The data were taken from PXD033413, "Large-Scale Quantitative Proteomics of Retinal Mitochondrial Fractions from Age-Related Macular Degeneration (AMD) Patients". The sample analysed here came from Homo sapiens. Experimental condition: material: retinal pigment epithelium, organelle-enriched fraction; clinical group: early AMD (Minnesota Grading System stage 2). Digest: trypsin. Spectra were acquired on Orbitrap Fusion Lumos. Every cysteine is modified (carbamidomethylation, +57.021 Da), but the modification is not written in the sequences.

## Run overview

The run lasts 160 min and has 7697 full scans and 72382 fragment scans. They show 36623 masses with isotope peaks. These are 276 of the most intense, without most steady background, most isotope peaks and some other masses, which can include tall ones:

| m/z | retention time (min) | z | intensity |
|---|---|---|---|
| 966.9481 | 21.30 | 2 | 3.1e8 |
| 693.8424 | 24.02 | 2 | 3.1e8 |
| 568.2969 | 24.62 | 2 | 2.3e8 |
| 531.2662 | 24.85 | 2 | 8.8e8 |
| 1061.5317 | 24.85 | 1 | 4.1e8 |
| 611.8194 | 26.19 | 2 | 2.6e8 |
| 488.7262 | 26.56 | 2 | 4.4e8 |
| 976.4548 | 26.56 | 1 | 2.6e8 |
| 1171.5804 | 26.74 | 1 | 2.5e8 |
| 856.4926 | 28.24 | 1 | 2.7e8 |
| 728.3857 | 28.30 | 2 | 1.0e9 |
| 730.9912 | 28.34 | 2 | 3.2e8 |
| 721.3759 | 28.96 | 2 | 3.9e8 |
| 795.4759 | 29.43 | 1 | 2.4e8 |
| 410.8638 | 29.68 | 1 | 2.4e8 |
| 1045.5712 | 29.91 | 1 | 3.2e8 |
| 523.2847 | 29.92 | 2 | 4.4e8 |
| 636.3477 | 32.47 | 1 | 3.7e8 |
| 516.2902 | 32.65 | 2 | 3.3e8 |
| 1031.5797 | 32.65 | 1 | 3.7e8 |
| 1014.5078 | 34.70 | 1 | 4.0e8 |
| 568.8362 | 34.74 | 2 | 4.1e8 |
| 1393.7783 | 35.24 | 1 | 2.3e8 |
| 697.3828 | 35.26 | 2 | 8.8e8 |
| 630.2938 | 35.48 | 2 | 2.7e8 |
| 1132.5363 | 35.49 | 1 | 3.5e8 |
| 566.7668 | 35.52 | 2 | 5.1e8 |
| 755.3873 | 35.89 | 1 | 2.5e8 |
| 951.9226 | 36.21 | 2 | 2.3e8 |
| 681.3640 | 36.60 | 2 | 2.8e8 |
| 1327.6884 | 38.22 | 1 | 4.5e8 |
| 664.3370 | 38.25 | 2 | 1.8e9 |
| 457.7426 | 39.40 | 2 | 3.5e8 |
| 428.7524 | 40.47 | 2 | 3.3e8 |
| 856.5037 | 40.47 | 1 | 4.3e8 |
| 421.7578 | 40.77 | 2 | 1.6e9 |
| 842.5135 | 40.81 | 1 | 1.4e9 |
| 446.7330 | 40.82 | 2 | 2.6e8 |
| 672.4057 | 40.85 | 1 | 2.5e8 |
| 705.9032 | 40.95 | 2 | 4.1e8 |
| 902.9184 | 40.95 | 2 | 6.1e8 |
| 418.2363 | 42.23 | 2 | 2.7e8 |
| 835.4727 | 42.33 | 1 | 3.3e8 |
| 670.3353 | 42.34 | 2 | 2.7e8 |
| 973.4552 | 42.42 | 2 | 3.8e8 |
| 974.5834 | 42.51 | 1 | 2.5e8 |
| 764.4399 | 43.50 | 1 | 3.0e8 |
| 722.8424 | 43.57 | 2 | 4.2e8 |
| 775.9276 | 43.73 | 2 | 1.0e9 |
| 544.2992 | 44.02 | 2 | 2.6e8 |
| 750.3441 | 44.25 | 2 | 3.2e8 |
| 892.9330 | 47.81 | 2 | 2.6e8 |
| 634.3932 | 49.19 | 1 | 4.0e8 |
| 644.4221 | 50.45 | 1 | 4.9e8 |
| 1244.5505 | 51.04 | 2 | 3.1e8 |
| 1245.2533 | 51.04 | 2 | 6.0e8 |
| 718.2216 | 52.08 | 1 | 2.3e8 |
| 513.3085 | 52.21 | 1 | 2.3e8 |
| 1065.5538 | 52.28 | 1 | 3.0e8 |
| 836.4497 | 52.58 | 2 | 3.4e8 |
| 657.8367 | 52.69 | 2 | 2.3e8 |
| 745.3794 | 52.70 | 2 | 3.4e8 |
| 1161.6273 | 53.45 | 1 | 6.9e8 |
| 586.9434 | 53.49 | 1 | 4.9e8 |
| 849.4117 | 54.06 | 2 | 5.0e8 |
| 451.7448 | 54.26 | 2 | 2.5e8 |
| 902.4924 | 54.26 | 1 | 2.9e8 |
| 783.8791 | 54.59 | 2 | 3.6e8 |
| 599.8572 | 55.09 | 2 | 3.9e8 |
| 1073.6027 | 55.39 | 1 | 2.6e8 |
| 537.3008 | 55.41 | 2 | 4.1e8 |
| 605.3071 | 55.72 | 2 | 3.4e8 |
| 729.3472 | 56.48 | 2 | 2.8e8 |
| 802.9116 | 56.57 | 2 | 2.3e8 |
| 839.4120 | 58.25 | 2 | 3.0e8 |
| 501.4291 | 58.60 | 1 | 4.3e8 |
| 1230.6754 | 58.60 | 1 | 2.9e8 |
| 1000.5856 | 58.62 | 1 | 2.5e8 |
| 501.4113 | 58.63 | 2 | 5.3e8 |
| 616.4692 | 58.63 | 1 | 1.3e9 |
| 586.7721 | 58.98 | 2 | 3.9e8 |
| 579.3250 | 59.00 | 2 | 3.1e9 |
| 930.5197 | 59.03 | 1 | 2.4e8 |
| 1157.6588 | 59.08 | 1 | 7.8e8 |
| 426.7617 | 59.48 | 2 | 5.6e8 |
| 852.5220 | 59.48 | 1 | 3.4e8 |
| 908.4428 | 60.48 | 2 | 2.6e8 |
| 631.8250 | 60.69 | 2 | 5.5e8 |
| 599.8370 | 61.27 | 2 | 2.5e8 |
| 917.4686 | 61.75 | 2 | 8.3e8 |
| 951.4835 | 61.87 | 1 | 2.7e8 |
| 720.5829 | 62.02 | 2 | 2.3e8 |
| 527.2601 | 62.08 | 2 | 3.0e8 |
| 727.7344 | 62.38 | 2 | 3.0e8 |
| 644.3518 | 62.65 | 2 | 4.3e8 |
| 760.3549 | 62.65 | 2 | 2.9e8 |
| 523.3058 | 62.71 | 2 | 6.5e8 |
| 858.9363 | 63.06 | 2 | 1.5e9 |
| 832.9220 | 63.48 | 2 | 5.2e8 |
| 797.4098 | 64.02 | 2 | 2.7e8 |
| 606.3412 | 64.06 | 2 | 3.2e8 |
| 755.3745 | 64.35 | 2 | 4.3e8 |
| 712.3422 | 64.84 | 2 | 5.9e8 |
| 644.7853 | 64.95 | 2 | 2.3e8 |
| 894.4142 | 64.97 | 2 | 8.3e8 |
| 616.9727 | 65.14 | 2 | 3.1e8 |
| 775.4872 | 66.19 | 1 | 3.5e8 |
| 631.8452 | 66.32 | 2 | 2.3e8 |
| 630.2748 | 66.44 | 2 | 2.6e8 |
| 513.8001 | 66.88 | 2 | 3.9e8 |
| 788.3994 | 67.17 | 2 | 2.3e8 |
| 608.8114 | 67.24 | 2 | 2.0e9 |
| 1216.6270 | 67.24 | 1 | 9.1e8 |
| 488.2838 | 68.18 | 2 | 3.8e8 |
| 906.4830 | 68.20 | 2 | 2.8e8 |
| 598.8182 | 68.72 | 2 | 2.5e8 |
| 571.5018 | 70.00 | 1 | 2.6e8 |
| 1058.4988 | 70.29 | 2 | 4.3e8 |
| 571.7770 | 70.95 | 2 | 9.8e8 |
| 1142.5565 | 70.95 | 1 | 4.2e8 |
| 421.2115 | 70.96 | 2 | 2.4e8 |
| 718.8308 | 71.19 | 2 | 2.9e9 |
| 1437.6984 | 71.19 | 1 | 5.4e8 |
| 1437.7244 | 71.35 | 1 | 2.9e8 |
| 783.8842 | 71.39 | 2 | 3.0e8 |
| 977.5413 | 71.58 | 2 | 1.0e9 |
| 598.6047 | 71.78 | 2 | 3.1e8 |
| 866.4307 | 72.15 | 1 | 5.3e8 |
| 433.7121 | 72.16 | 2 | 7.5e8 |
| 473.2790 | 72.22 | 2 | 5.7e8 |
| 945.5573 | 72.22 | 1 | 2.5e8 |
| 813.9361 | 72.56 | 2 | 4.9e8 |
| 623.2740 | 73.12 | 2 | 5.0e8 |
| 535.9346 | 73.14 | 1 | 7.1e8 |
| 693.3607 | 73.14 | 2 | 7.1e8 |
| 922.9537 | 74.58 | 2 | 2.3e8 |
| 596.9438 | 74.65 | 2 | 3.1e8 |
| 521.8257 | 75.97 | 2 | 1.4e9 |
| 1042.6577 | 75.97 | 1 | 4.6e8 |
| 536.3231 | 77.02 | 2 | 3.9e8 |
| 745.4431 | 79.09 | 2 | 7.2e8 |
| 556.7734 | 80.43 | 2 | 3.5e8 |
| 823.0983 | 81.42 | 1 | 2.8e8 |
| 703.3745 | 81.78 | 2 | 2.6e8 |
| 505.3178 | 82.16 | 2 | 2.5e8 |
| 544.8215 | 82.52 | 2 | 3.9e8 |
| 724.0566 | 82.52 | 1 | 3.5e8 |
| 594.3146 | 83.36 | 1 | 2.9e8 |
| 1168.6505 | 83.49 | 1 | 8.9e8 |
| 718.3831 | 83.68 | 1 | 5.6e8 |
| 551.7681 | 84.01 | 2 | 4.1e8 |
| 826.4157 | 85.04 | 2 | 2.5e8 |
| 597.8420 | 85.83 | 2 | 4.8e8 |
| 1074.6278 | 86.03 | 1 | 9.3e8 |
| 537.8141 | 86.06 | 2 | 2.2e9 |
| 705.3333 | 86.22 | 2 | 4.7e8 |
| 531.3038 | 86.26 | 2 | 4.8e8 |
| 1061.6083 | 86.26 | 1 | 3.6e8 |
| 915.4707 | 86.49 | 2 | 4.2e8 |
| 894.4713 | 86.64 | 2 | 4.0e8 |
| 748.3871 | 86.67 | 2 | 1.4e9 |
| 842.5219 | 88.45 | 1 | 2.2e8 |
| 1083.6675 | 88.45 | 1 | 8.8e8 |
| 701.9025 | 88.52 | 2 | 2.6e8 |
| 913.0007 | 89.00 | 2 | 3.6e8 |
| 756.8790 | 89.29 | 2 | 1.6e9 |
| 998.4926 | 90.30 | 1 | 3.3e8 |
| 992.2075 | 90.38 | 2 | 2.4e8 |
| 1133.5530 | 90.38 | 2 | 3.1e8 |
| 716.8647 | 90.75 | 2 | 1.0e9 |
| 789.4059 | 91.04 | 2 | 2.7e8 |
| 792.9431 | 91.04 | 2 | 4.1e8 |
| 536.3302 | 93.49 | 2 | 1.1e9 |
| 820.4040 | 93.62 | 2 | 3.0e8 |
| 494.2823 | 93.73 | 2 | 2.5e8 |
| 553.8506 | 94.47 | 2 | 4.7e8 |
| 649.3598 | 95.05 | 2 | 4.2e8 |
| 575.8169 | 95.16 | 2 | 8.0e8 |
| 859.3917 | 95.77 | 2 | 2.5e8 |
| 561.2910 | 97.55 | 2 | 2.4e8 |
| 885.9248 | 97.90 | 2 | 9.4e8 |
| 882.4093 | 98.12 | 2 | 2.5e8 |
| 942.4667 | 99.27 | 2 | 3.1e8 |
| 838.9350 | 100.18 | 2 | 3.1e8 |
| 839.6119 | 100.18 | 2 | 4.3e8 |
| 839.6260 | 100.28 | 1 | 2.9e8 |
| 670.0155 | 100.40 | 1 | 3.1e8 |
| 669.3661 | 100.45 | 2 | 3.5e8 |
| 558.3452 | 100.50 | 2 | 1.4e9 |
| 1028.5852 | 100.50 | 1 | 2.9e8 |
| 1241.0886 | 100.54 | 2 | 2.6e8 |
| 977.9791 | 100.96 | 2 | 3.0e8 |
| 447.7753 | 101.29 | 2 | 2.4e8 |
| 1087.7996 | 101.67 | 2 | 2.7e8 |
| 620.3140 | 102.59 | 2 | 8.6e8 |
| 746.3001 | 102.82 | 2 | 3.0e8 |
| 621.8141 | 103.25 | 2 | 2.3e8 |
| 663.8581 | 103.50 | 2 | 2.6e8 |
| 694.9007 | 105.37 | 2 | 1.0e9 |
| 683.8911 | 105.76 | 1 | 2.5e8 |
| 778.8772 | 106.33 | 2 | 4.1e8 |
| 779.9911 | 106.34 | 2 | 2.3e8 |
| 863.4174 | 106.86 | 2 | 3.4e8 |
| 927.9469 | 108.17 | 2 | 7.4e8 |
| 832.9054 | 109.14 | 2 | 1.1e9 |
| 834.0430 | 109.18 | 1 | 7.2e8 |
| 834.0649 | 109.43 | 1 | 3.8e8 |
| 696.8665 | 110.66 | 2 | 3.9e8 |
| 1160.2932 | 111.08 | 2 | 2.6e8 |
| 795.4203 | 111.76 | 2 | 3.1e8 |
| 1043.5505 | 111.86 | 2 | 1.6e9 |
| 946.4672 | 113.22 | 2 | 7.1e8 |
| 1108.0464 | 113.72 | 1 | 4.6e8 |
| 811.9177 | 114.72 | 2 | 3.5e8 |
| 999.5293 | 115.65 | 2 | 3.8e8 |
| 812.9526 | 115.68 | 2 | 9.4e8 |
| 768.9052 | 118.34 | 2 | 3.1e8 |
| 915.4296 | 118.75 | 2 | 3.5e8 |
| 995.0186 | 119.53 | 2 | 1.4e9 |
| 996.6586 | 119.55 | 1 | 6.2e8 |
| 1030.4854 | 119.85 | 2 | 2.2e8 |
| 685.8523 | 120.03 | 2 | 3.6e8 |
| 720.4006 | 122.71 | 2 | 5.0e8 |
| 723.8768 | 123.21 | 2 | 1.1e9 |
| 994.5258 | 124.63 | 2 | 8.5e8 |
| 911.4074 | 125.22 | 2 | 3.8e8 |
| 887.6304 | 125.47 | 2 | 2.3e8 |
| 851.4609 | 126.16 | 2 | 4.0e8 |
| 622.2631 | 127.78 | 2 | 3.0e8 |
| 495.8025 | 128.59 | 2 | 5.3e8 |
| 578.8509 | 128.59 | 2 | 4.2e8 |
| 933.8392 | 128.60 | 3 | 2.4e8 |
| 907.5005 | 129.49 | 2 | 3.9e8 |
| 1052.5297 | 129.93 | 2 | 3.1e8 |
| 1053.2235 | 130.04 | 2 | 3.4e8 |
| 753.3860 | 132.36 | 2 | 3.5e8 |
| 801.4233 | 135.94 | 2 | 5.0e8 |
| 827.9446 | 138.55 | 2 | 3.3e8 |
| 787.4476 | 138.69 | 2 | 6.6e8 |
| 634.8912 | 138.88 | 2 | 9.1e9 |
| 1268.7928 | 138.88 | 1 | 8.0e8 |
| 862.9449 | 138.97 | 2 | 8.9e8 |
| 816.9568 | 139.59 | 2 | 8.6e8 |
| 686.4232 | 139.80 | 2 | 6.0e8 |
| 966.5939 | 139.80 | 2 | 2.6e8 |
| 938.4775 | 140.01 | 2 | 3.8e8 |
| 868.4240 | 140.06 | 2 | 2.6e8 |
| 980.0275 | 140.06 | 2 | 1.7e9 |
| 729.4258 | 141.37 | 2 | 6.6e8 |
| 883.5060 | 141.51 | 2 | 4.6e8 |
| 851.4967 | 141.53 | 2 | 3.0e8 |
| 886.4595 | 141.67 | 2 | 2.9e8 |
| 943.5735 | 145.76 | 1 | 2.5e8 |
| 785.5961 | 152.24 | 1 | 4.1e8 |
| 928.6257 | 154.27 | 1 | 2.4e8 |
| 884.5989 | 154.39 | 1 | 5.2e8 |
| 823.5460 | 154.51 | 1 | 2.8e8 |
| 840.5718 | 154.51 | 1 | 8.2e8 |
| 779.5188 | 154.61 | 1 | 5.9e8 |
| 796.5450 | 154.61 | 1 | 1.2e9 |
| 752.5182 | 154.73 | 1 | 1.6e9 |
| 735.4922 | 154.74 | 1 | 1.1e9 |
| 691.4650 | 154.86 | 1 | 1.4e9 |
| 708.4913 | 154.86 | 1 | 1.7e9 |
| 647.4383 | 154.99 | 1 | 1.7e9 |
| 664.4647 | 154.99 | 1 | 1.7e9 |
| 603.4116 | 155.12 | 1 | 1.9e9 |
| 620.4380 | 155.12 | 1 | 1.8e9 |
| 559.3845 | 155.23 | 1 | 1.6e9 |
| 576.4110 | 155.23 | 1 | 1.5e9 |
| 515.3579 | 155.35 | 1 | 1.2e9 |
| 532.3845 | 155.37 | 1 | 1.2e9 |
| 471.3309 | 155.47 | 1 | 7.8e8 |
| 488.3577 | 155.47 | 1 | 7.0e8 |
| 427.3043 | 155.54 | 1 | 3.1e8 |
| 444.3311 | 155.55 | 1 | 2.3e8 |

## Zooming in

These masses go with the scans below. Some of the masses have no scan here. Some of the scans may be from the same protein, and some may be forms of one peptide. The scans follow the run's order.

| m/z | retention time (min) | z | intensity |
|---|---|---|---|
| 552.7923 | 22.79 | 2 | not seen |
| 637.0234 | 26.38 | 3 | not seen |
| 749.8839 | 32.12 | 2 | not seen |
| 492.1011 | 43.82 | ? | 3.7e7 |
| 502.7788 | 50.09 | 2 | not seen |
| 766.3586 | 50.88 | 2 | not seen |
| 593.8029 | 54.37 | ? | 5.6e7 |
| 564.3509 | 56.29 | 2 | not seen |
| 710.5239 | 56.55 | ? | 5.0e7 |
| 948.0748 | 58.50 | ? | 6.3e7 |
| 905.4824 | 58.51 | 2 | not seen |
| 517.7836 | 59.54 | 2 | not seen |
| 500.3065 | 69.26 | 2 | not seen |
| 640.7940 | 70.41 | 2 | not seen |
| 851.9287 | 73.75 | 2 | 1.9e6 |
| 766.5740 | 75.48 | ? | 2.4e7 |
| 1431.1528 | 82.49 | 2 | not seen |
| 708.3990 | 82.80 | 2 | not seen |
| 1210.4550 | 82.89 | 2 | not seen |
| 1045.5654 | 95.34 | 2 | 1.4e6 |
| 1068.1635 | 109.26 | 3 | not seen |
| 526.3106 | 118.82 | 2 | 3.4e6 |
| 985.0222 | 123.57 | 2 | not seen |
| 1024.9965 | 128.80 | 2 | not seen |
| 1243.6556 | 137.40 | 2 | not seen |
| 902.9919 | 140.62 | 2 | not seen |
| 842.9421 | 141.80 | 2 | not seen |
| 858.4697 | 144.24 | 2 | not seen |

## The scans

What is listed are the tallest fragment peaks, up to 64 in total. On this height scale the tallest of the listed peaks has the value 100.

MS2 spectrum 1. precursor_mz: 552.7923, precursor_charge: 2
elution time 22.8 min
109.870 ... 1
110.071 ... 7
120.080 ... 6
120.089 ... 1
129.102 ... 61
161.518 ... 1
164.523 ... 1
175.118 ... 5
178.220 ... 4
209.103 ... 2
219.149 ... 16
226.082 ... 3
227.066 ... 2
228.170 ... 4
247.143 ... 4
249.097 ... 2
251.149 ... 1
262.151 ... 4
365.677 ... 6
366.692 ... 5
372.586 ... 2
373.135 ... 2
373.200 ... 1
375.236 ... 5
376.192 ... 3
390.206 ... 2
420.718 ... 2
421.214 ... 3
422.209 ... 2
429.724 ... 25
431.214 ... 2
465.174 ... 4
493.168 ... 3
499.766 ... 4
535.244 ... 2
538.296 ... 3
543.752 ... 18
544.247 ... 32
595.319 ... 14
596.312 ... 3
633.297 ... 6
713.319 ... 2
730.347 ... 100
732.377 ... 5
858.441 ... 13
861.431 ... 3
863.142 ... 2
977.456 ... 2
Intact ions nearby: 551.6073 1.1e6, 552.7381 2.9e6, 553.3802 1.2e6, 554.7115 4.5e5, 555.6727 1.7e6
Ion assignments: 175.118 y1; 262.151 y2; 376.192 y3; 633.297 y6; 730.347 y7; 365.677 y7++; 858.441 y8; 429.724 y8++; 247.143 b2; 375.236 b3; 713.319 y7-NH3; 420.718 y8-H2O++; 421.214 y8-NH3++; 219.149 a2; 228.170 int VK; 120.080 F immonium
Rank 1: FVKPGAENSR
Reliability: high
Other contenders: none

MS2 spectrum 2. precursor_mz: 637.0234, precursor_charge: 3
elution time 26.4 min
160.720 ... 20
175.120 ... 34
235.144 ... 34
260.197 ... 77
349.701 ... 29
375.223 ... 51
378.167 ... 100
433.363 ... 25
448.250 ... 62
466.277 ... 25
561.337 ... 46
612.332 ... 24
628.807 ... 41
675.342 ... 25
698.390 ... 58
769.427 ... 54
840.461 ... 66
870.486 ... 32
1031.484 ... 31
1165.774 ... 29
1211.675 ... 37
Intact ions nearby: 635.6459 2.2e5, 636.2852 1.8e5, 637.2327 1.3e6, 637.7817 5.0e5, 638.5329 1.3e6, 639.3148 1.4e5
Ion assignments: 175.120 y1; 448.250 y4; 561.337 y5; 698.390 y6; 349.701 y6++; 769.427 y7; 870.486 y8; 840.461 y16++; 1211.675 b12; 466.277 b4-NH3
Rank 1: TKPRPSAVTTTAHLATTR
Reliability: fairly high
Other contenders: none

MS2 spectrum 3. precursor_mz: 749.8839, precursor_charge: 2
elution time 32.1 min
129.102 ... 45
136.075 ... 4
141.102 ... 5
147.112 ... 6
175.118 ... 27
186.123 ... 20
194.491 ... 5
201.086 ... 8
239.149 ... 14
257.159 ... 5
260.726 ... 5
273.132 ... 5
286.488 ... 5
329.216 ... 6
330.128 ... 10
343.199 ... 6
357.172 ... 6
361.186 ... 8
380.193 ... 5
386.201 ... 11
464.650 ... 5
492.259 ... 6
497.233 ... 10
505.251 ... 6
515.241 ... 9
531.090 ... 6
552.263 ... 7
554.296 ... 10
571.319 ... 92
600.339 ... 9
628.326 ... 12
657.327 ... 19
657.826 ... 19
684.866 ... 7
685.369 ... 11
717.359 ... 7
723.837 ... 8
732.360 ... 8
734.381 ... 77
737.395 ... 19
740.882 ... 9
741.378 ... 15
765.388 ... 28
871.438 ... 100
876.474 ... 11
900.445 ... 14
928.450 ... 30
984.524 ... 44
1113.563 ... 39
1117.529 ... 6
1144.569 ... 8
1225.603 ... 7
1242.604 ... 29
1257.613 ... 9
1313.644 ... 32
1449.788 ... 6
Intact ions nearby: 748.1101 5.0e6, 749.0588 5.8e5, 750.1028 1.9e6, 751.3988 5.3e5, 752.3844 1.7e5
Ion assignments: 175.118 y1; 361.186 y3; 571.319 y5; 734.381 y6; 871.438 y7; 984.524 y8; 1113.563 y9; 1242.604 y10; 1313.644 y11; 657.327 y11++; 186.123 b2; 257.159 b3; 386.201 b4; 515.241 b5; 628.326 b6; 765.388 b7; 928.450 b8; 554.296 y5-NH3; 717.359 y6-NH3; 239.149 b3-H2O; 497.233 b5-H2O; 737.395 a7; 740.882 prec-H2O++; 741.378 prec-NH3++; 201.086 int AE; 330.128 int AEE; 380.193 int ELH; 136.075 Y immonium; 657.826 y11++ isotope
Rank 1: GKAEELHYPLGER
Reliability: high
Other contenders: none

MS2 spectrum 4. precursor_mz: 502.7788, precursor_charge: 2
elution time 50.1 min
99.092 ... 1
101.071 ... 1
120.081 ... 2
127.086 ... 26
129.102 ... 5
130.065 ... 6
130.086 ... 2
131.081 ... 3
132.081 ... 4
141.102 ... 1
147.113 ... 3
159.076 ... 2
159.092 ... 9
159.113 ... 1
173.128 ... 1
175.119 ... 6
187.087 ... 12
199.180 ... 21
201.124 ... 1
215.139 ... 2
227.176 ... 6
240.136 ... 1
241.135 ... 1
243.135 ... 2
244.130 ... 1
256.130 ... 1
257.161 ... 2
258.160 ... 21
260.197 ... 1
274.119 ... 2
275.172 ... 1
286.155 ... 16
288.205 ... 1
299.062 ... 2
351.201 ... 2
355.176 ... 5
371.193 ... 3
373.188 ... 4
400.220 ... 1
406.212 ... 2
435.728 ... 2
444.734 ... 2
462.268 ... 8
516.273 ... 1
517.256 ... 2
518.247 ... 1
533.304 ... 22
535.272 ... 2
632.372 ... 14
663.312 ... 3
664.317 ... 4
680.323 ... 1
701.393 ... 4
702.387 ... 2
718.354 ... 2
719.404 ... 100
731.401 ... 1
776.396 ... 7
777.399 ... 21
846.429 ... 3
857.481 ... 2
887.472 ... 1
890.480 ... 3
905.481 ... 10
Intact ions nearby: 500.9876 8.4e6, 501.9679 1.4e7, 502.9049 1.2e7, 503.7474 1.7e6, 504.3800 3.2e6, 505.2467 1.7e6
Ion assignments: 175.119 y1; 462.268 y4; 533.304 y5; 632.372 y6; 719.404 y7; 905.481 y8; 286.155 b2; 373.188 b3; 257.161 y2-NH3; 516.273 y5-NH3; 701.393 y7-H2O; 351.201 y7-H2O++; 887.472 y8-H2O; 444.734 y8-NH3++; 355.176 b3-H2O; 258.160 a2; 131.081 int AS-CO; 159.076 int AS; 173.128 int TV-CO; 201.124 int TV; 274.119 int WS; 159.092 W immonium
Rank 1: VWSVASTVR
Reliability: high
Other contenders: none

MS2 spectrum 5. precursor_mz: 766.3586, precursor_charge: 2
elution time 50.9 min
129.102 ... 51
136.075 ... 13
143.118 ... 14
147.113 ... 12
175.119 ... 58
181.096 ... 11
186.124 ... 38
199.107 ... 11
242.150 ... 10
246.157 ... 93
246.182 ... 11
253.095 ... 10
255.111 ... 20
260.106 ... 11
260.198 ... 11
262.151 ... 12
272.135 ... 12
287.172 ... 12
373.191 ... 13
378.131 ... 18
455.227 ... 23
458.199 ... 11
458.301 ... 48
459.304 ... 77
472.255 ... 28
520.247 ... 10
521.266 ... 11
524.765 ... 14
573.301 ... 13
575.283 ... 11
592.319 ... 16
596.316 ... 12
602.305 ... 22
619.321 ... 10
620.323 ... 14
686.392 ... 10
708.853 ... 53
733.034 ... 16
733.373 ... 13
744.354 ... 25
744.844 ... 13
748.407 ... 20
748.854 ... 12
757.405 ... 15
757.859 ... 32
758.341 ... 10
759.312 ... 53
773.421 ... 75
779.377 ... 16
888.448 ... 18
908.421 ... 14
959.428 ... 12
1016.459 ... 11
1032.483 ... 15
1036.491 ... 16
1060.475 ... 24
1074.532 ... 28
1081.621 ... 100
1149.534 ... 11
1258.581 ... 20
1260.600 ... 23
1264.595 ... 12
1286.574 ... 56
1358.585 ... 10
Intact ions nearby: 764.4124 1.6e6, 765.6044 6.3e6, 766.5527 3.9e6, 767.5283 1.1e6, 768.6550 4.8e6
Ion assignments: 175.119 y1; 246.157 y2; 472.255 y4; 573.301 y5; 686.392 y6; 773.421 y7; 888.448 y8; 1074.532 y9; 1260.600 y11; 708.853 y12++; 272.135 b2; 458.199 b4; 759.312 b6; 959.428 b8; 1060.475 b9; 1286.574 b11; 455.227 y4-NH3; 255.111 b2-NH3; 1032.483 a9; 1258.581 a11; 757.859 prec-NH3++; 181.096 int TP-H2O; 199.107 int TP
Rank 1: DRGEWDSLTPEAR
Reliability: high
Other contenders: none

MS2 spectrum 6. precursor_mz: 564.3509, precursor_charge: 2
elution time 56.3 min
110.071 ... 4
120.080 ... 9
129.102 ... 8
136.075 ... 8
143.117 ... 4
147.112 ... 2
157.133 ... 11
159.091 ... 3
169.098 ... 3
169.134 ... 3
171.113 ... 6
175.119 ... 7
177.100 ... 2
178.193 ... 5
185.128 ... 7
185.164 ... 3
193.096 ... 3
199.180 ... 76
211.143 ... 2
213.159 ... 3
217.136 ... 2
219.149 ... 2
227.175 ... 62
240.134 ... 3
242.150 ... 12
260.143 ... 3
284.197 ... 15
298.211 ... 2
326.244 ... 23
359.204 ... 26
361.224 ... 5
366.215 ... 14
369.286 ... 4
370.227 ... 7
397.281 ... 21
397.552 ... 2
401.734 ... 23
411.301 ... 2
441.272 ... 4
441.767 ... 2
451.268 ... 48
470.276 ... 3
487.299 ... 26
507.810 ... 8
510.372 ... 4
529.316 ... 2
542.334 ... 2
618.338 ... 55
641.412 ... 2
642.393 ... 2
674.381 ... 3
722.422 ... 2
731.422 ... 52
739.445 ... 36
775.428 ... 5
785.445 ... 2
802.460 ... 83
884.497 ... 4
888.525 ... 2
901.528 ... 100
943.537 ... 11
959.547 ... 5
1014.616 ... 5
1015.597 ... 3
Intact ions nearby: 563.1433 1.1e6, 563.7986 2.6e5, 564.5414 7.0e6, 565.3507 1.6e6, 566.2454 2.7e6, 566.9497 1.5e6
Ion assignments: 175.119 y1; 359.204 y3; 487.299 y4; 618.338 y5; 731.422 y6; 366.215 y6++; 802.460 y7; 401.734 y7++; 901.528 y8; 451.268 y8++; 1014.616 y9; 507.810 y9++; 227.175 b2; 326.244 b3; 397.281 b4; 641.412 b6; 470.276 y4-NH3; 884.497 y8-NH3; 199.180 a2; 369.286 a4; 143.117 int VA-CO; 157.133 int AL-CO; 171.113 int VA; 185.128 int AL; 185.164 int IV-CO; 213.159 int IV; 260.143 int MK; 284.197 int IVA
Rank 1: LIVALMKPSR
Reliability: high
Other contenders: none

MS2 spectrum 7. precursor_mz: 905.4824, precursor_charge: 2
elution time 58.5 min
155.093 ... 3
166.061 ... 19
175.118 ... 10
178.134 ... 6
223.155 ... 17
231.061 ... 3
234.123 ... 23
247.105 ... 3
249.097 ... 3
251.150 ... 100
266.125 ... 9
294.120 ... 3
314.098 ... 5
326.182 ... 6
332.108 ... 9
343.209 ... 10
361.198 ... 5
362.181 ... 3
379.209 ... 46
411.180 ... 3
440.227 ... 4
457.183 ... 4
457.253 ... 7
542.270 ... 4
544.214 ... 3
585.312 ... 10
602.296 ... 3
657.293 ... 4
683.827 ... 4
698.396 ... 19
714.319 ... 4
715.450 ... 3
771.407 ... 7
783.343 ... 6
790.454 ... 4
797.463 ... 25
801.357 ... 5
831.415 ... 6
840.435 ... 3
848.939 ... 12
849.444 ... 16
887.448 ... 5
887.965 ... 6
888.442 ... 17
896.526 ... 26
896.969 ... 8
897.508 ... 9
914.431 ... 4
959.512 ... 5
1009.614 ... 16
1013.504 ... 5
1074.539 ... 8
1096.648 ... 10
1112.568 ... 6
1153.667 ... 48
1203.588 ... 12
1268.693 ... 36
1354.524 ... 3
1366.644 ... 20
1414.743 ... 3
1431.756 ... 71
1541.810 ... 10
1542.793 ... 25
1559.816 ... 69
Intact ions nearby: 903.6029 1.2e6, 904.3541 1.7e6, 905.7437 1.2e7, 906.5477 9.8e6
Ion assignments: 175.118 y1; 343.209 y3; 457.253 y4; 585.312 y5; 698.396 y6; 797.463 y7; 896.526 y8; 1009.614 y9; 1096.648 y10; 1153.667 y11; 1268.693 y12; 1431.756 y13; 1559.816 y14; 848.939 y15++; 251.150 b2; 379.209 b3; 542.270 b4; 657.293 b5; 714.319 b6; 801.357 b7; 914.431 b8; 1013.504 b9; 1112.568 b10; 326.182 y3-NH3; 440.227 y4-NH3; 1414.743 y13-NH3; 1541.810 y14-H2O; 1542.793 y14-NH3; 771.407 y14-H2O++; 840.435 y15-NH3++; 361.198 b3-H2O; 362.181 b3-NH3; 783.343 b7-H2O; 223.155 a2; 896.969 prec-NH3++; 266.125 int HQ; 544.214 int HQYD; 849.444 y15++ isotope
Rank 1: LHQYDGSIVVIQNPAR
Reliability: high
Other contenders: none
Probably mixed in: DDTIYEDEDVKEAIR (2+), giving 231.061 b2; 332.108 b3; 715.450 y6; 959.512 y8; 1074.539 y9; 1203.588 y10; 1366.644 y11

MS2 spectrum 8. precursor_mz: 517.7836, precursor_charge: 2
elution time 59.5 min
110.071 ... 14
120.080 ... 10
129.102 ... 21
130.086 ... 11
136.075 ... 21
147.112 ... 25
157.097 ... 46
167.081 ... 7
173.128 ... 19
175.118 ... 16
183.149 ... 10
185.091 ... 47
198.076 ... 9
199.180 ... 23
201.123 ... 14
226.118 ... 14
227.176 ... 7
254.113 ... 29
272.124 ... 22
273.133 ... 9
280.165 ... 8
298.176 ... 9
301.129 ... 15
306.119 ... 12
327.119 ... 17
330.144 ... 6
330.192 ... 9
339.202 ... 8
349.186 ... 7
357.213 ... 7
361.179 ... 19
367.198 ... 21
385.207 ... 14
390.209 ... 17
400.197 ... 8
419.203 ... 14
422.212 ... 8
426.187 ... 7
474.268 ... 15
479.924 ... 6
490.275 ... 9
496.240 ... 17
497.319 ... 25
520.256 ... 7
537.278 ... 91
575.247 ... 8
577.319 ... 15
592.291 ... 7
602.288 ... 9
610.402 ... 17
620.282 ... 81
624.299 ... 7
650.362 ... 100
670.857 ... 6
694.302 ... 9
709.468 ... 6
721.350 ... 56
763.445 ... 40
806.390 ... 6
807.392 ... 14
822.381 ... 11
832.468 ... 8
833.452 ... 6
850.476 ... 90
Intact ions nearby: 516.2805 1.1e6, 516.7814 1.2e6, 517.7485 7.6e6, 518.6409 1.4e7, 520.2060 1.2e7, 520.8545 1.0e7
Ion assignments: 175.118 y1; 390.209 y3; 537.278 y4; 650.362 y5; 763.445 y6; 850.476 y7; 474.268 y8++; 185.091 b2; 272.124 b3; 385.207 b4; 832.468 y7-H2O; 833.452 y7-NH3; 167.081 b2-H2O; 254.113 b3-H2O; 367.198 b4-H2O; 157.097 a2; 357.213 a4; 173.128 int SL-CO; 199.180 int LI-CO; 201.123 int SL; 227.176 int LI; 280.165 int PSL-H2O; 298.176 int PSL; 120.080 F immonium
Rank 1: SPSLIFTNR
Reliability: high
Other contenders: none

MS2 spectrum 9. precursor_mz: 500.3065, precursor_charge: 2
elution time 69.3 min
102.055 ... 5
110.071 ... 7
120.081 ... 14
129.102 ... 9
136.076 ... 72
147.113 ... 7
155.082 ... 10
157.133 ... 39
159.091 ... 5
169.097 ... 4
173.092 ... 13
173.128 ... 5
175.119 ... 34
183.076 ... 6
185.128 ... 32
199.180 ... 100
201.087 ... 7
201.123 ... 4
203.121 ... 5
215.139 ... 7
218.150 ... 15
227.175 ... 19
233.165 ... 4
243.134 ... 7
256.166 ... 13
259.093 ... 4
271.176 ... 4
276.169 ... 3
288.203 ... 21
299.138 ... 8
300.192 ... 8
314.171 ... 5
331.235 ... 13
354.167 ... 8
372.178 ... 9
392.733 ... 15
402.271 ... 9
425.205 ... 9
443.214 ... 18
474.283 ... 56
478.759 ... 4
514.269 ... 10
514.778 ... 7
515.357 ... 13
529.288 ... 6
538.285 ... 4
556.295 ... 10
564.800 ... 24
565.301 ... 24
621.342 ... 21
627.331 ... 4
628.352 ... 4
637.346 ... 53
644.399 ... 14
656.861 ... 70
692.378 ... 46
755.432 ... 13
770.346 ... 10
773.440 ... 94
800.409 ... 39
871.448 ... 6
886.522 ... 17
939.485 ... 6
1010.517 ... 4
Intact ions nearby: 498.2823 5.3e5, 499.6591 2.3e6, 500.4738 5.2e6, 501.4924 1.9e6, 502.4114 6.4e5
Ion assignments: 147.113 y1; 218.150 y2; 331.235 y3; 402.271 y4; 515.357 y5; 644.399 y6; 773.440 y7; 886.522 y8; 227.175 b2; 129.102 y1-H2O; 201.123 y2-NH3; 755.432 y7-H2O; 199.180 a2; 256.166 int AIA; 314.171 int ELA; 354.167 int IEE-H2O; 372.178 int IEE; 443.214 int EELA; 102.055 E immonium
Rank 1: LIEELAIAK
Reliability: high
Other contenders: none
Probably mixed in: EAYYWLR (2+), giving 175.119 y1; 201.087 b2; 288.203 y2; 474.283 y3; 637.346 y4; 800.409 y5; 871.448 y6

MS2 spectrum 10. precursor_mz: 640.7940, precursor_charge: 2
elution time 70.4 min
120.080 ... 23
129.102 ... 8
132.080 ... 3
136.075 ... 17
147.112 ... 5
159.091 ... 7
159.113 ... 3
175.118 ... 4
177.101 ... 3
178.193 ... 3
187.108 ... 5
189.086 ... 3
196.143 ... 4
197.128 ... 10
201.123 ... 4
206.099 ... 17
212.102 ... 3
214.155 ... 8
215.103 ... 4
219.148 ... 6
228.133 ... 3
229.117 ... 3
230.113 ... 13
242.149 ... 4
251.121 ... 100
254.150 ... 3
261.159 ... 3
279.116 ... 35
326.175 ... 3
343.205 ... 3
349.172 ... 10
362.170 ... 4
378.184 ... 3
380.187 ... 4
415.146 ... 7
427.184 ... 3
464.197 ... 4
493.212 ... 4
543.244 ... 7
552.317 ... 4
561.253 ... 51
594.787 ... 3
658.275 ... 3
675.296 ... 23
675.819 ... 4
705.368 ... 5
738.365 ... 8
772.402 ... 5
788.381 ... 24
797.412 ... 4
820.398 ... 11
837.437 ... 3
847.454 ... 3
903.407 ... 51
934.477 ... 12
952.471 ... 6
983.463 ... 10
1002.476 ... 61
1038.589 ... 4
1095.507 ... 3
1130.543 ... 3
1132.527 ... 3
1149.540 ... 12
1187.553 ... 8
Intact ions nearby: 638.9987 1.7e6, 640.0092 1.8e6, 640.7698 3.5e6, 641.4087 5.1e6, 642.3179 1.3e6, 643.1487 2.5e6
Ion assignments: 147.112 y1; 349.172 y3; 464.197 y4; 561.253 y5; 675.296 y6; 788.381 y7; 903.407 y8; 1002.476 y9; 1149.540 y10; 279.116 b2; 378.184 b3; 493.212 b4; 129.102 y1-H2O; 543.244 y5-H2O; 658.275 y6-NH3; 1132.527 y10-NH3; 251.121 a2; 187.108 int VD-CO; 201.123 int DL-CO; 212.102 int NP; 215.103 int VD; 228.133 int LN; 229.117 int DL; 362.170 int FVD; 415.146 int PDSD; 120.080 F immonium
Rank 1: MFVDLNPDSDK
Reliability: high
Other contenders: none

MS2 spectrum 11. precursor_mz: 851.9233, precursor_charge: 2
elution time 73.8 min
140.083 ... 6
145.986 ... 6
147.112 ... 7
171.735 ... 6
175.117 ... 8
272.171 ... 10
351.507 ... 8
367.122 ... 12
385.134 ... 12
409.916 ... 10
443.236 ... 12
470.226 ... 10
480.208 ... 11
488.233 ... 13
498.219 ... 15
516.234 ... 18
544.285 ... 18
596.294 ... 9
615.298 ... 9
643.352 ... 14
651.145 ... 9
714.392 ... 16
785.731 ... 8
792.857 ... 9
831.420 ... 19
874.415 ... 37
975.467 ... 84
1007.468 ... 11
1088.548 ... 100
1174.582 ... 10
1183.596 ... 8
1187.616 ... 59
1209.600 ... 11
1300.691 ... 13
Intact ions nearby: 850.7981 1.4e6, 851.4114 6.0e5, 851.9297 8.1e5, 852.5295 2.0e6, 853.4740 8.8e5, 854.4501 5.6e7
Ion assignments: 175.117 y1; 272.171 y2; 443.236 y4; 544.285 y5; 643.352 y6; 714.392 y7; 874.415 y8; 975.467 y9; 488.233 y9++; 1088.548 y10; 1187.616 y11; 1300.691 y12; 516.234 b5; 615.298 b6; 385.134 b4-H2O; 498.219 b5-H2O
Rank 1: EGDTLVLTCAVTGNPR
Reliability: high
Other contenders: none

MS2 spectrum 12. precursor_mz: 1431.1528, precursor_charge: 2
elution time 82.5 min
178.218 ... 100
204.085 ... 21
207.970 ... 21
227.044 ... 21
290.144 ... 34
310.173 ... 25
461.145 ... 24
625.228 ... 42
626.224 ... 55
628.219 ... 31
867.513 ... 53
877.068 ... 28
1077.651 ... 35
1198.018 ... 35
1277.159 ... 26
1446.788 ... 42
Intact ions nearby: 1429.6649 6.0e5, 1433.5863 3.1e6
Ion assignments: 867.513 y8; 1077.651 y10; 461.145 b4
Rank 1: NCGEIFCNACSDNELPLPSSPKPVR
Reliability: low
Other contenders: none

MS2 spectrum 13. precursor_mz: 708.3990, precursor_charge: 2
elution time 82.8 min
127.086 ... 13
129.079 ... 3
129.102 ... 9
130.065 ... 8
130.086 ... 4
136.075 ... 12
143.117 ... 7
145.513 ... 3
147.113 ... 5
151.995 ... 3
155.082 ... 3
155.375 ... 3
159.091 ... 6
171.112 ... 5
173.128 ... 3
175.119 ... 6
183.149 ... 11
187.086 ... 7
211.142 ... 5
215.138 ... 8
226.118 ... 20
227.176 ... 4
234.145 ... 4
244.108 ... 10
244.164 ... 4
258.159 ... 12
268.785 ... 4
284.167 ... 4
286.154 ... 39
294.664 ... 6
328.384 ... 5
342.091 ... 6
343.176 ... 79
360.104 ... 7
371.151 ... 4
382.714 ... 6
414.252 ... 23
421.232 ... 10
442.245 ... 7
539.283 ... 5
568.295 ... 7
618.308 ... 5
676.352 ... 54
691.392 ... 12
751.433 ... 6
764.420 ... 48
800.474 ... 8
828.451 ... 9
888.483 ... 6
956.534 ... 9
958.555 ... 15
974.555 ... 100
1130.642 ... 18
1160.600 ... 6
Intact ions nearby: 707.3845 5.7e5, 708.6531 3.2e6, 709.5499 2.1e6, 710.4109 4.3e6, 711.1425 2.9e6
Ion assignments: 147.113 y1; 284.167 y2; 421.232 y3; 568.295 y4; 764.420 y6; 382.714 y6++; 974.555 y8; 1130.642 y10; 286.154 b2; 343.176 b3; 442.245 b4; 129.102 y1-H2O; 130.086 y1-NH3; 258.159 a2; 414.252 a4; 183.149 int PI-CO; 211.142 int PI; 244.108 int WG; 691.392 int PIPVFH; 159.091 W immonium
Rank 1: VWGVPIPVFHHK
Reliability: high
Other contenders: none

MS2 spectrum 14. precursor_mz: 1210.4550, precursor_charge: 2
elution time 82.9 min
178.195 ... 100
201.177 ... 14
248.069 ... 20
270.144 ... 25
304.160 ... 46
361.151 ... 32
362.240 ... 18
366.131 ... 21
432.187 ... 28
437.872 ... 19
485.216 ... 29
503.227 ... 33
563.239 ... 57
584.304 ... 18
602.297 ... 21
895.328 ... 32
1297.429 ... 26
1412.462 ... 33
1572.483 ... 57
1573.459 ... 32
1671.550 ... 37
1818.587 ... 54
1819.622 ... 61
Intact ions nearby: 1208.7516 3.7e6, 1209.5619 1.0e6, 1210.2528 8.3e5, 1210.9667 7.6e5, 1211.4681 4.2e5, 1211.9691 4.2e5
Ion assignments: 304.160 y2; 563.239 y5; 895.328 y8; 1297.429 y12; 1412.462 y13; 1572.483 y14; 1671.550 y15; 1818.587 y16; 248.069 b2; 361.151 b3; 432.187 b4; 503.227 b5; 602.297 b6; 485.216 b5-H2O
Rank 1: SCLAAVFVCDGDDDCGDGSDER
Reliability: high
Other contenders: none

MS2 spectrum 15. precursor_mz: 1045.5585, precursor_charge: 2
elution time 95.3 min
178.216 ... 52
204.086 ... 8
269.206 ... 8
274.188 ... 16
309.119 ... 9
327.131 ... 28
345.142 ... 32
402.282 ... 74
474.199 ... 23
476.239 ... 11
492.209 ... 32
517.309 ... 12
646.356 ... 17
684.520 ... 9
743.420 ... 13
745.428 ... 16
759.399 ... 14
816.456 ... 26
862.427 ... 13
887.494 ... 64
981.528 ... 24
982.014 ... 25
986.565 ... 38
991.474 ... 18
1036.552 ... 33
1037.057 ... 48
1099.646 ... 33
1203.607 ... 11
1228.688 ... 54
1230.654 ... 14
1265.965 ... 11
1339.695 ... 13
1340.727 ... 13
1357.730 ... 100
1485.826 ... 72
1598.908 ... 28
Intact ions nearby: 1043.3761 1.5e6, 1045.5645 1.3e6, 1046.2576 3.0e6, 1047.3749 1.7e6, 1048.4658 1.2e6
Ion assignments: 402.282 y3; 517.309 y4; 646.356 y5; 816.456 y7; 887.494 y8; 986.565 y9; 1099.646 y10; 1228.688 y11; 1357.730 y12; 1485.826 y13; 743.420 y13++; 1598.908 y14; 345.142 b3; 492.209 b4; 862.427 b7; 991.474 b8; 327.131 b3-H2O; 474.199 b4-H2O; 1036.552 prec-H2O++; 1037.057 prec-H2O++ isotope
Rank 1: ESQFLKEELVAAVEDVRK
Reliability: high
Other contenders: none

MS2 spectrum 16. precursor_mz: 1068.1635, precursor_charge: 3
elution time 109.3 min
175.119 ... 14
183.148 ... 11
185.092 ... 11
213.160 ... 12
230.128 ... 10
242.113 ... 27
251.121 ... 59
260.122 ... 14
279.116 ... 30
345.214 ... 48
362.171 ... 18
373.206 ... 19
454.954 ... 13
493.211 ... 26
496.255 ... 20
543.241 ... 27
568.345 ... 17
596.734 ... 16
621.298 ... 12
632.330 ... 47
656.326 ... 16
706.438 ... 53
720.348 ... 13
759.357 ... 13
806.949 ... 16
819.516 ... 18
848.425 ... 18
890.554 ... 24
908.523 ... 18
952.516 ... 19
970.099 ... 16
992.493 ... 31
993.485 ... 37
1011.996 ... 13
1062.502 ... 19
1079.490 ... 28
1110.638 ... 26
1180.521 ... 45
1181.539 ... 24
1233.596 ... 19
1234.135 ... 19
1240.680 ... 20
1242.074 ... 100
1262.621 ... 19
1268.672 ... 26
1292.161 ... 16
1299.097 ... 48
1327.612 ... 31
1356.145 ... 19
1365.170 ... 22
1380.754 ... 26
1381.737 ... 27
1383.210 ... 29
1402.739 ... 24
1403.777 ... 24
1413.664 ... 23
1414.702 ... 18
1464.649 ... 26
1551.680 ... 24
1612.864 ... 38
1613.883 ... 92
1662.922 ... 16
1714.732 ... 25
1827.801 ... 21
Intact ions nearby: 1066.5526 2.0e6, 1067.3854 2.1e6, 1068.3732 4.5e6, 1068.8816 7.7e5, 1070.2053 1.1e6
Ion assignments: 175.119 y1; 632.330 y5; 848.425 y7; 1079.490 y9; 1180.521 y10; 1327.612 y11; 1464.649 y12; 1551.680 y13; 1714.732 y14; 1827.801 y15; 1242.074 y21++; 1299.097 y22++; 279.116 b2; 493.211 b4; 720.348 b6; 1011.996 b17++; 1062.502 b18++; 251.121 a2; 362.171 int FVD; 543.241 int PDSDK; 656.326 int PDSDKI
Rank 1: MFVDLNPDSDKIIYSHFTCATDTENIR
Reliability: high
Other contenders: none
Probably mixed in: TTGIVM[+15.9949]DSGDGVTHTVPIYEGYALPHAILR (3+), giving 260.122 b3; 373.206 b4; 706.438 y6; 819.516 y7; 890.554 y8; 1110.638 y10; 1402.739 y12

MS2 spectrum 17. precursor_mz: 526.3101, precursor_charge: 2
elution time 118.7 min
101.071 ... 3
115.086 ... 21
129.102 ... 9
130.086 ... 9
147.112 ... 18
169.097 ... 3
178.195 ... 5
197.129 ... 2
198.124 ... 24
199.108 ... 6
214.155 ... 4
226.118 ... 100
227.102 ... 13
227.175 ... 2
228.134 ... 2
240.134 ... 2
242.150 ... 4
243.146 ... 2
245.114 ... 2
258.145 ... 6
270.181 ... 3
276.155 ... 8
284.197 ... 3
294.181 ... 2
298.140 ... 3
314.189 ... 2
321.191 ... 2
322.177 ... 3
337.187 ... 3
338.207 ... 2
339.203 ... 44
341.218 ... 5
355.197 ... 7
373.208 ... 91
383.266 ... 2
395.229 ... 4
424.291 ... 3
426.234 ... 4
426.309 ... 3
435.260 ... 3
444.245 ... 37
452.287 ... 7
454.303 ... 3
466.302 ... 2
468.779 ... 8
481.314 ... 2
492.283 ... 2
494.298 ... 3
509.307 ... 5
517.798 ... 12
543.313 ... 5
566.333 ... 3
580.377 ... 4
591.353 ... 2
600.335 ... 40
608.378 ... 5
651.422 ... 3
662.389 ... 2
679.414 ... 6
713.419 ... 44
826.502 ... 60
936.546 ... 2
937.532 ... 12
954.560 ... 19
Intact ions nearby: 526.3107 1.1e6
Ion assignments: 147.112 y1; 276.155 y2; 373.208 y3; 444.245 y4; 543.313 y5; 600.335 y6; 713.419 y7; 826.502 y8; 954.560 y9; 226.118 b2; 339.203 b3; 452.287 b4; 509.307 b5; 608.378 b6; 679.414 b7; 129.102 y1-H2O; 130.086 y1-NH3; 258.145 y2-H2O; 355.197 y3-H2O; 426.234 y4-H2O; 936.546 y9-H2O; 937.532 y9-NH3; 468.779 y9-H2O++; 321.191 b3-H2O; 322.177 b3-NH3; 435.260 b4-NH3; 492.283 b5-NH3; 591.353 b6-NH3; 662.389 b7-NH3; 198.124 a2; 424.291 a4; 481.314 a5; 651.422 a7; 517.798 prec-NH3++; 169.097 int AP; 199.108 int PE-CO; 214.155 int QL-CO; 227.102 int PE; 227.175 int LL; 228.134 int GVA; 242.150 int QL; 270.181 int LGV; 284.197 int LLG; 298.140 int APE; 341.218 int LGVA; 383.266 int LLGV; 101.071 Q immonium
Rank 1: PQLLGVAPEK
Reliability: medium
Other contenders: PQLIGVAPEK (very low)

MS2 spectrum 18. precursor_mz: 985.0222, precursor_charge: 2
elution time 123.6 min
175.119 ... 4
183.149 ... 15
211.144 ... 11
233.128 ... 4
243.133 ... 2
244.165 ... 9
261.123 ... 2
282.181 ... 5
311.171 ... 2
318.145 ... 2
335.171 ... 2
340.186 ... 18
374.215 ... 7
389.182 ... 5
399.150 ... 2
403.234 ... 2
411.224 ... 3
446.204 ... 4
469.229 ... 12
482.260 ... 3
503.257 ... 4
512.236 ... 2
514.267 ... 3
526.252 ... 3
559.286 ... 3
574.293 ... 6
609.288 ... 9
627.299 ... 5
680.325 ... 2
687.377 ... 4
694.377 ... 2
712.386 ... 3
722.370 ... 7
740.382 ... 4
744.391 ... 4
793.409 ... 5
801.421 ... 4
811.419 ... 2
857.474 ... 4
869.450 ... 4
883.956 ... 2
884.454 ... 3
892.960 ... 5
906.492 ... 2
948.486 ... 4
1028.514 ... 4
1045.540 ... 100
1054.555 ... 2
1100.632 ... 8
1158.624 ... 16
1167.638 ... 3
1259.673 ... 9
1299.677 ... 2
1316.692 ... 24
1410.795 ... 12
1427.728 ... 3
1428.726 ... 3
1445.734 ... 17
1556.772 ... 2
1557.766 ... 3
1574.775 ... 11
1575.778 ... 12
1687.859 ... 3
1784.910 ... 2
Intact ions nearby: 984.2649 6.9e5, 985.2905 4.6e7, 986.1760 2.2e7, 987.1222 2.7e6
Ion assignments: 175.119 y1; 374.215 y3; 503.257 y4; 574.293 y5; 687.377 y6; 801.421 y7; 948.486 y8; 1045.540 y9; 1158.624 y10; 1259.673 y11; 1316.692 y12; 1445.734 y13; 1574.775 y14; 1687.859 y15; 1784.910 y16; 892.960 y16++; 282.181 b3; 811.419 b8; 1028.514 y9-NH3; 514.267 y9-H2O++; 1299.677 y12-NH3; 1427.728 y13-H2O; 1556.772 y14-H2O; 883.956 y16-H2O++; 884.454 y16-NH3++; 793.409 b8-H2O; 906.492 b9-H2O; 183.149 int PL-CO; 211.144 int PL; 243.133 int LE; 340.186 int PLE; 411.224 int APLE; 469.229 int PLEE; 526.252 int PLEEG; 627.299 int PLEEGT; 1428.726 y13-H2O isotope; 1557.766 y14-H2O isotope; 1575.778 y14 isotope
Rank 1: IAPLEEGTLPFNLAEAQR
Reliability: high
Other contenders: none
Probably mixed in: IGPYQPNVPVGIDYVIPK (2+), giving 244.165 y2; 559.286 b5; 869.450 b8; 1100.632 y10; 1410.795 y13

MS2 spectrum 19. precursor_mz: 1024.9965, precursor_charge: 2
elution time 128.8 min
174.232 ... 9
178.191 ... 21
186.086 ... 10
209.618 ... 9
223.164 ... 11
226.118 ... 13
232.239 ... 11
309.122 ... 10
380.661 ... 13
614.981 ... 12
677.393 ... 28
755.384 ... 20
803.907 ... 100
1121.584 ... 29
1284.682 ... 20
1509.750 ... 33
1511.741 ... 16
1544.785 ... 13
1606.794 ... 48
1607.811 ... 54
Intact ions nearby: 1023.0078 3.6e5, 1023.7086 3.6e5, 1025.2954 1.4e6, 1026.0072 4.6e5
Ion assignments: 677.393 y5; 1121.584 y9; 1509.750 y12; 755.384 y12++; 1606.794 y13; 803.907 y13++; 186.086 b2; 226.118 int PQ; 1607.811 y13 isotope
Rank 1: GQGEAPPQYLTDDLEFLR
Reliability: fairly high
Other contenders: none

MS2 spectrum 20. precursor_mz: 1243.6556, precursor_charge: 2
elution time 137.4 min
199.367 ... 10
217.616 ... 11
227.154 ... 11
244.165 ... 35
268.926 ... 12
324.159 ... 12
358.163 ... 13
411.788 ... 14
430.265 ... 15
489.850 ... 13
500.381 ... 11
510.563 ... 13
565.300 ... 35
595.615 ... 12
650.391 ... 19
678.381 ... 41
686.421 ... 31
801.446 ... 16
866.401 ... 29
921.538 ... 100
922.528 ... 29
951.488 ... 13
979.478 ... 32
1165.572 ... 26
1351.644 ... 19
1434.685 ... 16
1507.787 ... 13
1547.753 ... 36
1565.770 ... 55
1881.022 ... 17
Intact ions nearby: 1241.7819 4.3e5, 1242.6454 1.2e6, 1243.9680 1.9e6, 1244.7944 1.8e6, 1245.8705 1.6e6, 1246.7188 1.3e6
Ion assignments: 244.165 y2; 921.538 y8; 866.401 b8; 979.478 b9; 1165.572 b10; 1351.644 b11; 1565.770 b13; 1434.685 b12-H2O; 1547.753 b13-H2O; 951.488 a9; 565.300 int PPEQL; 678.381 int PPEQLL
Rank 1: LVEQHGSDIWWTLPPEQLLPK
Reliability: fairly high
Other contenders: none

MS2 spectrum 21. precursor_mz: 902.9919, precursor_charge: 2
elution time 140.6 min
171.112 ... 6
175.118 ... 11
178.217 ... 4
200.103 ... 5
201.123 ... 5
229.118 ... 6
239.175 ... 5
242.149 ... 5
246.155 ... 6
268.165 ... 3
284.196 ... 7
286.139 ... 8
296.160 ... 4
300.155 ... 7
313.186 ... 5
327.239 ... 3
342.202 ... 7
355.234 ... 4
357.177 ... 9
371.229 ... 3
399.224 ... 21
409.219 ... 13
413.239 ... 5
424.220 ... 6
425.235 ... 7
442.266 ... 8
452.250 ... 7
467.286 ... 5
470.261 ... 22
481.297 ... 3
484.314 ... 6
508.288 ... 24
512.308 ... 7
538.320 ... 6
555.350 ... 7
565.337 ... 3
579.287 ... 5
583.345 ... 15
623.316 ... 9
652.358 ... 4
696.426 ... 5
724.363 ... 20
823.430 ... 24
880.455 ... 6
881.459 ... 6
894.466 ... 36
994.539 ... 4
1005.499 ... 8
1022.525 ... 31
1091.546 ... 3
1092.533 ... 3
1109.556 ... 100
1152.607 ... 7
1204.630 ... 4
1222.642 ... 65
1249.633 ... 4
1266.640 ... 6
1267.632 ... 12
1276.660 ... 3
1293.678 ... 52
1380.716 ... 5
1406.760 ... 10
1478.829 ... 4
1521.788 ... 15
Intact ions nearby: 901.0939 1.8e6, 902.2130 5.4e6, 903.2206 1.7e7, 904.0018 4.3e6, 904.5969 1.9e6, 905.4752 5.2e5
Ion assignments: 175.118 y1; 246.155 y2; 409.219 y3; 508.288 y4; 623.316 y5; 724.363 y6; 823.430 y7; 894.466 y8; 1022.525 y9; 1109.556 y10; 1222.642 y11; 1293.678 y12; 1406.760 y13; 1521.788 y14; 171.112 b2; 284.196 b3; 399.224 b4; 512.308 b5; 583.345 b6; 696.426 b7; 1005.499 y9-NH3; 1091.546 y10-H2O; 1092.533 y10-NH3; 1204.630 y11-H2O; 1276.660 y12-NH3; 565.337 b6-H2O; 371.229 a4; 484.314 a5; 555.350 a6; 200.103 int QA; 201.123 int LS; 229.118 int ID; 300.155 int DLA; 342.202 int LID; 413.239 int IDLA
Rank 1: GLIDLALSQAVTDVYAR
Reliability: high
Other contenders: none

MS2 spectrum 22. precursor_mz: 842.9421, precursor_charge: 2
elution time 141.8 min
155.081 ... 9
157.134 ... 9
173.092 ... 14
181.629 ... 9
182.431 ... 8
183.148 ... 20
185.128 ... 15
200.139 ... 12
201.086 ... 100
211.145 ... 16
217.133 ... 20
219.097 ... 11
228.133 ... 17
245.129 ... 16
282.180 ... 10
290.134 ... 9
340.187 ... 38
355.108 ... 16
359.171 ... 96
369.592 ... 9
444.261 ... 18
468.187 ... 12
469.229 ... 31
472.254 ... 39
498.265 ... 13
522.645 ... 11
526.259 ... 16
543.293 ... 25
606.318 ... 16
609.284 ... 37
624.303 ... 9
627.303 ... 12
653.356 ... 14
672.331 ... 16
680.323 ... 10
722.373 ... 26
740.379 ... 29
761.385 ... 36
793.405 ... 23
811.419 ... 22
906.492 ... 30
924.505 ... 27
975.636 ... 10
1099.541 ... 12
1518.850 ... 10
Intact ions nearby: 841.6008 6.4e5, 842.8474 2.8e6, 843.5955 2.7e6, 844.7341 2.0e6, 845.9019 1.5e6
Against scan 18, the neutral mass is about 284.16 Da lighter. The peaks in common include that scan's b3 and b8. Shifted by that mass: that scan's y4 to 219.097 (y2 here), y5 to 290.134 (y3 here), y9 to 761.385 (y7 here).
Ion assignments: 219.097 y2; 290.134 y3; 761.385 y7; 185.128 b2; 282.180 b3; 653.356 b6; 811.419 b8; 924.505 b9; 201.086 y2-H2O; 793.405 b8-H2O; 906.492 b9-H2O; 157.134 a2; 340.187 int PLE; 359.171 int PFN; 469.229 int PLEE; 472.254 int LPFN; 543.293 int PFNLA; 672.331 int PFNLAE
Rank 1: IAPLEEGTLPFNLAEA
Reliability: fairly high
Other contenders: none

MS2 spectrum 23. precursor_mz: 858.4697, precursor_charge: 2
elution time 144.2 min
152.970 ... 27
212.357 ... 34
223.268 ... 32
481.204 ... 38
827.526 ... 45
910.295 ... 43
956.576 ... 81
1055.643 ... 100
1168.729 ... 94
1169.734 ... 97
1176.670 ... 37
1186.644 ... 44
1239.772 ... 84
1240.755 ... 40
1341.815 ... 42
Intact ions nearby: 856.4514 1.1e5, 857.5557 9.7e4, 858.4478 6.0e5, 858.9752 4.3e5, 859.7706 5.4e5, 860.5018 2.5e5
Ion assignments: 827.526 y7; 956.576 y8; 1055.643 y9; 1168.729 y10; 1239.772 y11; 1169.734 y10 isotope
Rank 1: SCQTALVEILDVIVR
Reliability: fairly high
Other contenders: none

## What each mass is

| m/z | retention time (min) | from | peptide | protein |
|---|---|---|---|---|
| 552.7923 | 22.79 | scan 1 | FVKPGAENSR | SCP2 |
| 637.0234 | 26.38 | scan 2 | TKPRPSAVTTTAHLATTR | TREX1 |
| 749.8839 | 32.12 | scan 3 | GKAEELHYPLGER | RCN2 |
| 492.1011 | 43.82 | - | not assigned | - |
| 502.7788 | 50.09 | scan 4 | VWSVASTVR | CADM4 |
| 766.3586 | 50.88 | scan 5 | DRGEWDSLTPEAR | UBE4A |
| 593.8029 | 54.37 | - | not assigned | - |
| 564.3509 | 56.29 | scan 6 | LIVALMKPSR | ANXA5 |
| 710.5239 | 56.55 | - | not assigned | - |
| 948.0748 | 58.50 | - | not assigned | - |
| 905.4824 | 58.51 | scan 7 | LHQYDGSIVVIQNPAR | CADM4 |
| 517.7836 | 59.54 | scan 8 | SPSLIFTNR | LRP8 |
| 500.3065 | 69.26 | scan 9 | LIEELAIAK | RUFY2 |
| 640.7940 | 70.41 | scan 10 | MFVDLNPDSDK | GNA11 (or a close relative) |
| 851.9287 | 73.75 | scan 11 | EGDTLVLTCAVTGNPR | CADM4 |
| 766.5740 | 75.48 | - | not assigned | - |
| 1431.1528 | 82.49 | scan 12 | NCGEIFCNACSDNELPLPSSPKPVR (uncertain) | RUFY2, if the peptide is right |
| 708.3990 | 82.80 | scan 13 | VWGVPIPVFHHK | IARS2 |
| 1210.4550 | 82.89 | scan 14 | SCLAAVFVCDGDDDCGDGSDER | LRP8 |
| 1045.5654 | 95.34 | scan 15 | ESQFLKEELVAAVEDVRK | CTNNA1 |
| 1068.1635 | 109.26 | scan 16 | MFVDLNPDSDKIIYSHFTCATDTENIR | GNA11 (or a close relative) |
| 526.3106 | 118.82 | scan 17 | PQLLGVAPEK (I or L uncertain) | SLC25A13 (or a close relative) |
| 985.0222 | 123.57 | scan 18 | IAPLEEGTLPFNLAEAQR | SLC25A13 |
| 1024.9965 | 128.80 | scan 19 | GQGEAPPQYLTDDLEFLR | TACC2 |
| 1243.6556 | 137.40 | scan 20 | LVEQHGSDIWWTLPPEQLLPK | IARS2 |
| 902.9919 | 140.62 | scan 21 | GLIDLALSQAVTDVYAR | ABCA4 |
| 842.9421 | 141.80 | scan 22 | IAPLEEGTLPFNLAEA | SLC25A13 |
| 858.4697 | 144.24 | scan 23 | SCQTALVEILDVIVR | IARS2 |

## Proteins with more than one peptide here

- Scans 4, 7 and 11: 3 peptides of Cell adhesion molecule 4 (CADM4, Q8NFZ8). These scans cover residues 46-61, 177-185 and 237-252 of its 388 residues.
- Scans 8 and 14: 2 peptides of Low-density lipoprotein receptor-related protein 8 (LRP8, Q14114). These scans cover residues 178-199 and 421-429 of its 963 residues.
- Scans 10 and 16: 2 peptides of Guanine nucleotide-binding protein subunit alpha-11 (GNA11, P29992). These scans cover residues 312-338 of its 359 residues. Each could also come from a close relative.
- Scans 13, 20 and 23: 3 peptides of Isoleucine--tRNA ligase, mitochondrial (IARS2, Q9NSE4). These scans cover residues 527-538, 556-576 and 818-832 of its 1012 residues.
- Scans 17, 18 and 22: 3 peptides of Electrogenic aspartate/glutamate antiporter SLC25A13, mitochondrial (SLC25A13, Q9UJS0). These scans cover residues 293-310 and 396-405 of its 675 residues. 1 of the peptides could also come from a close relative.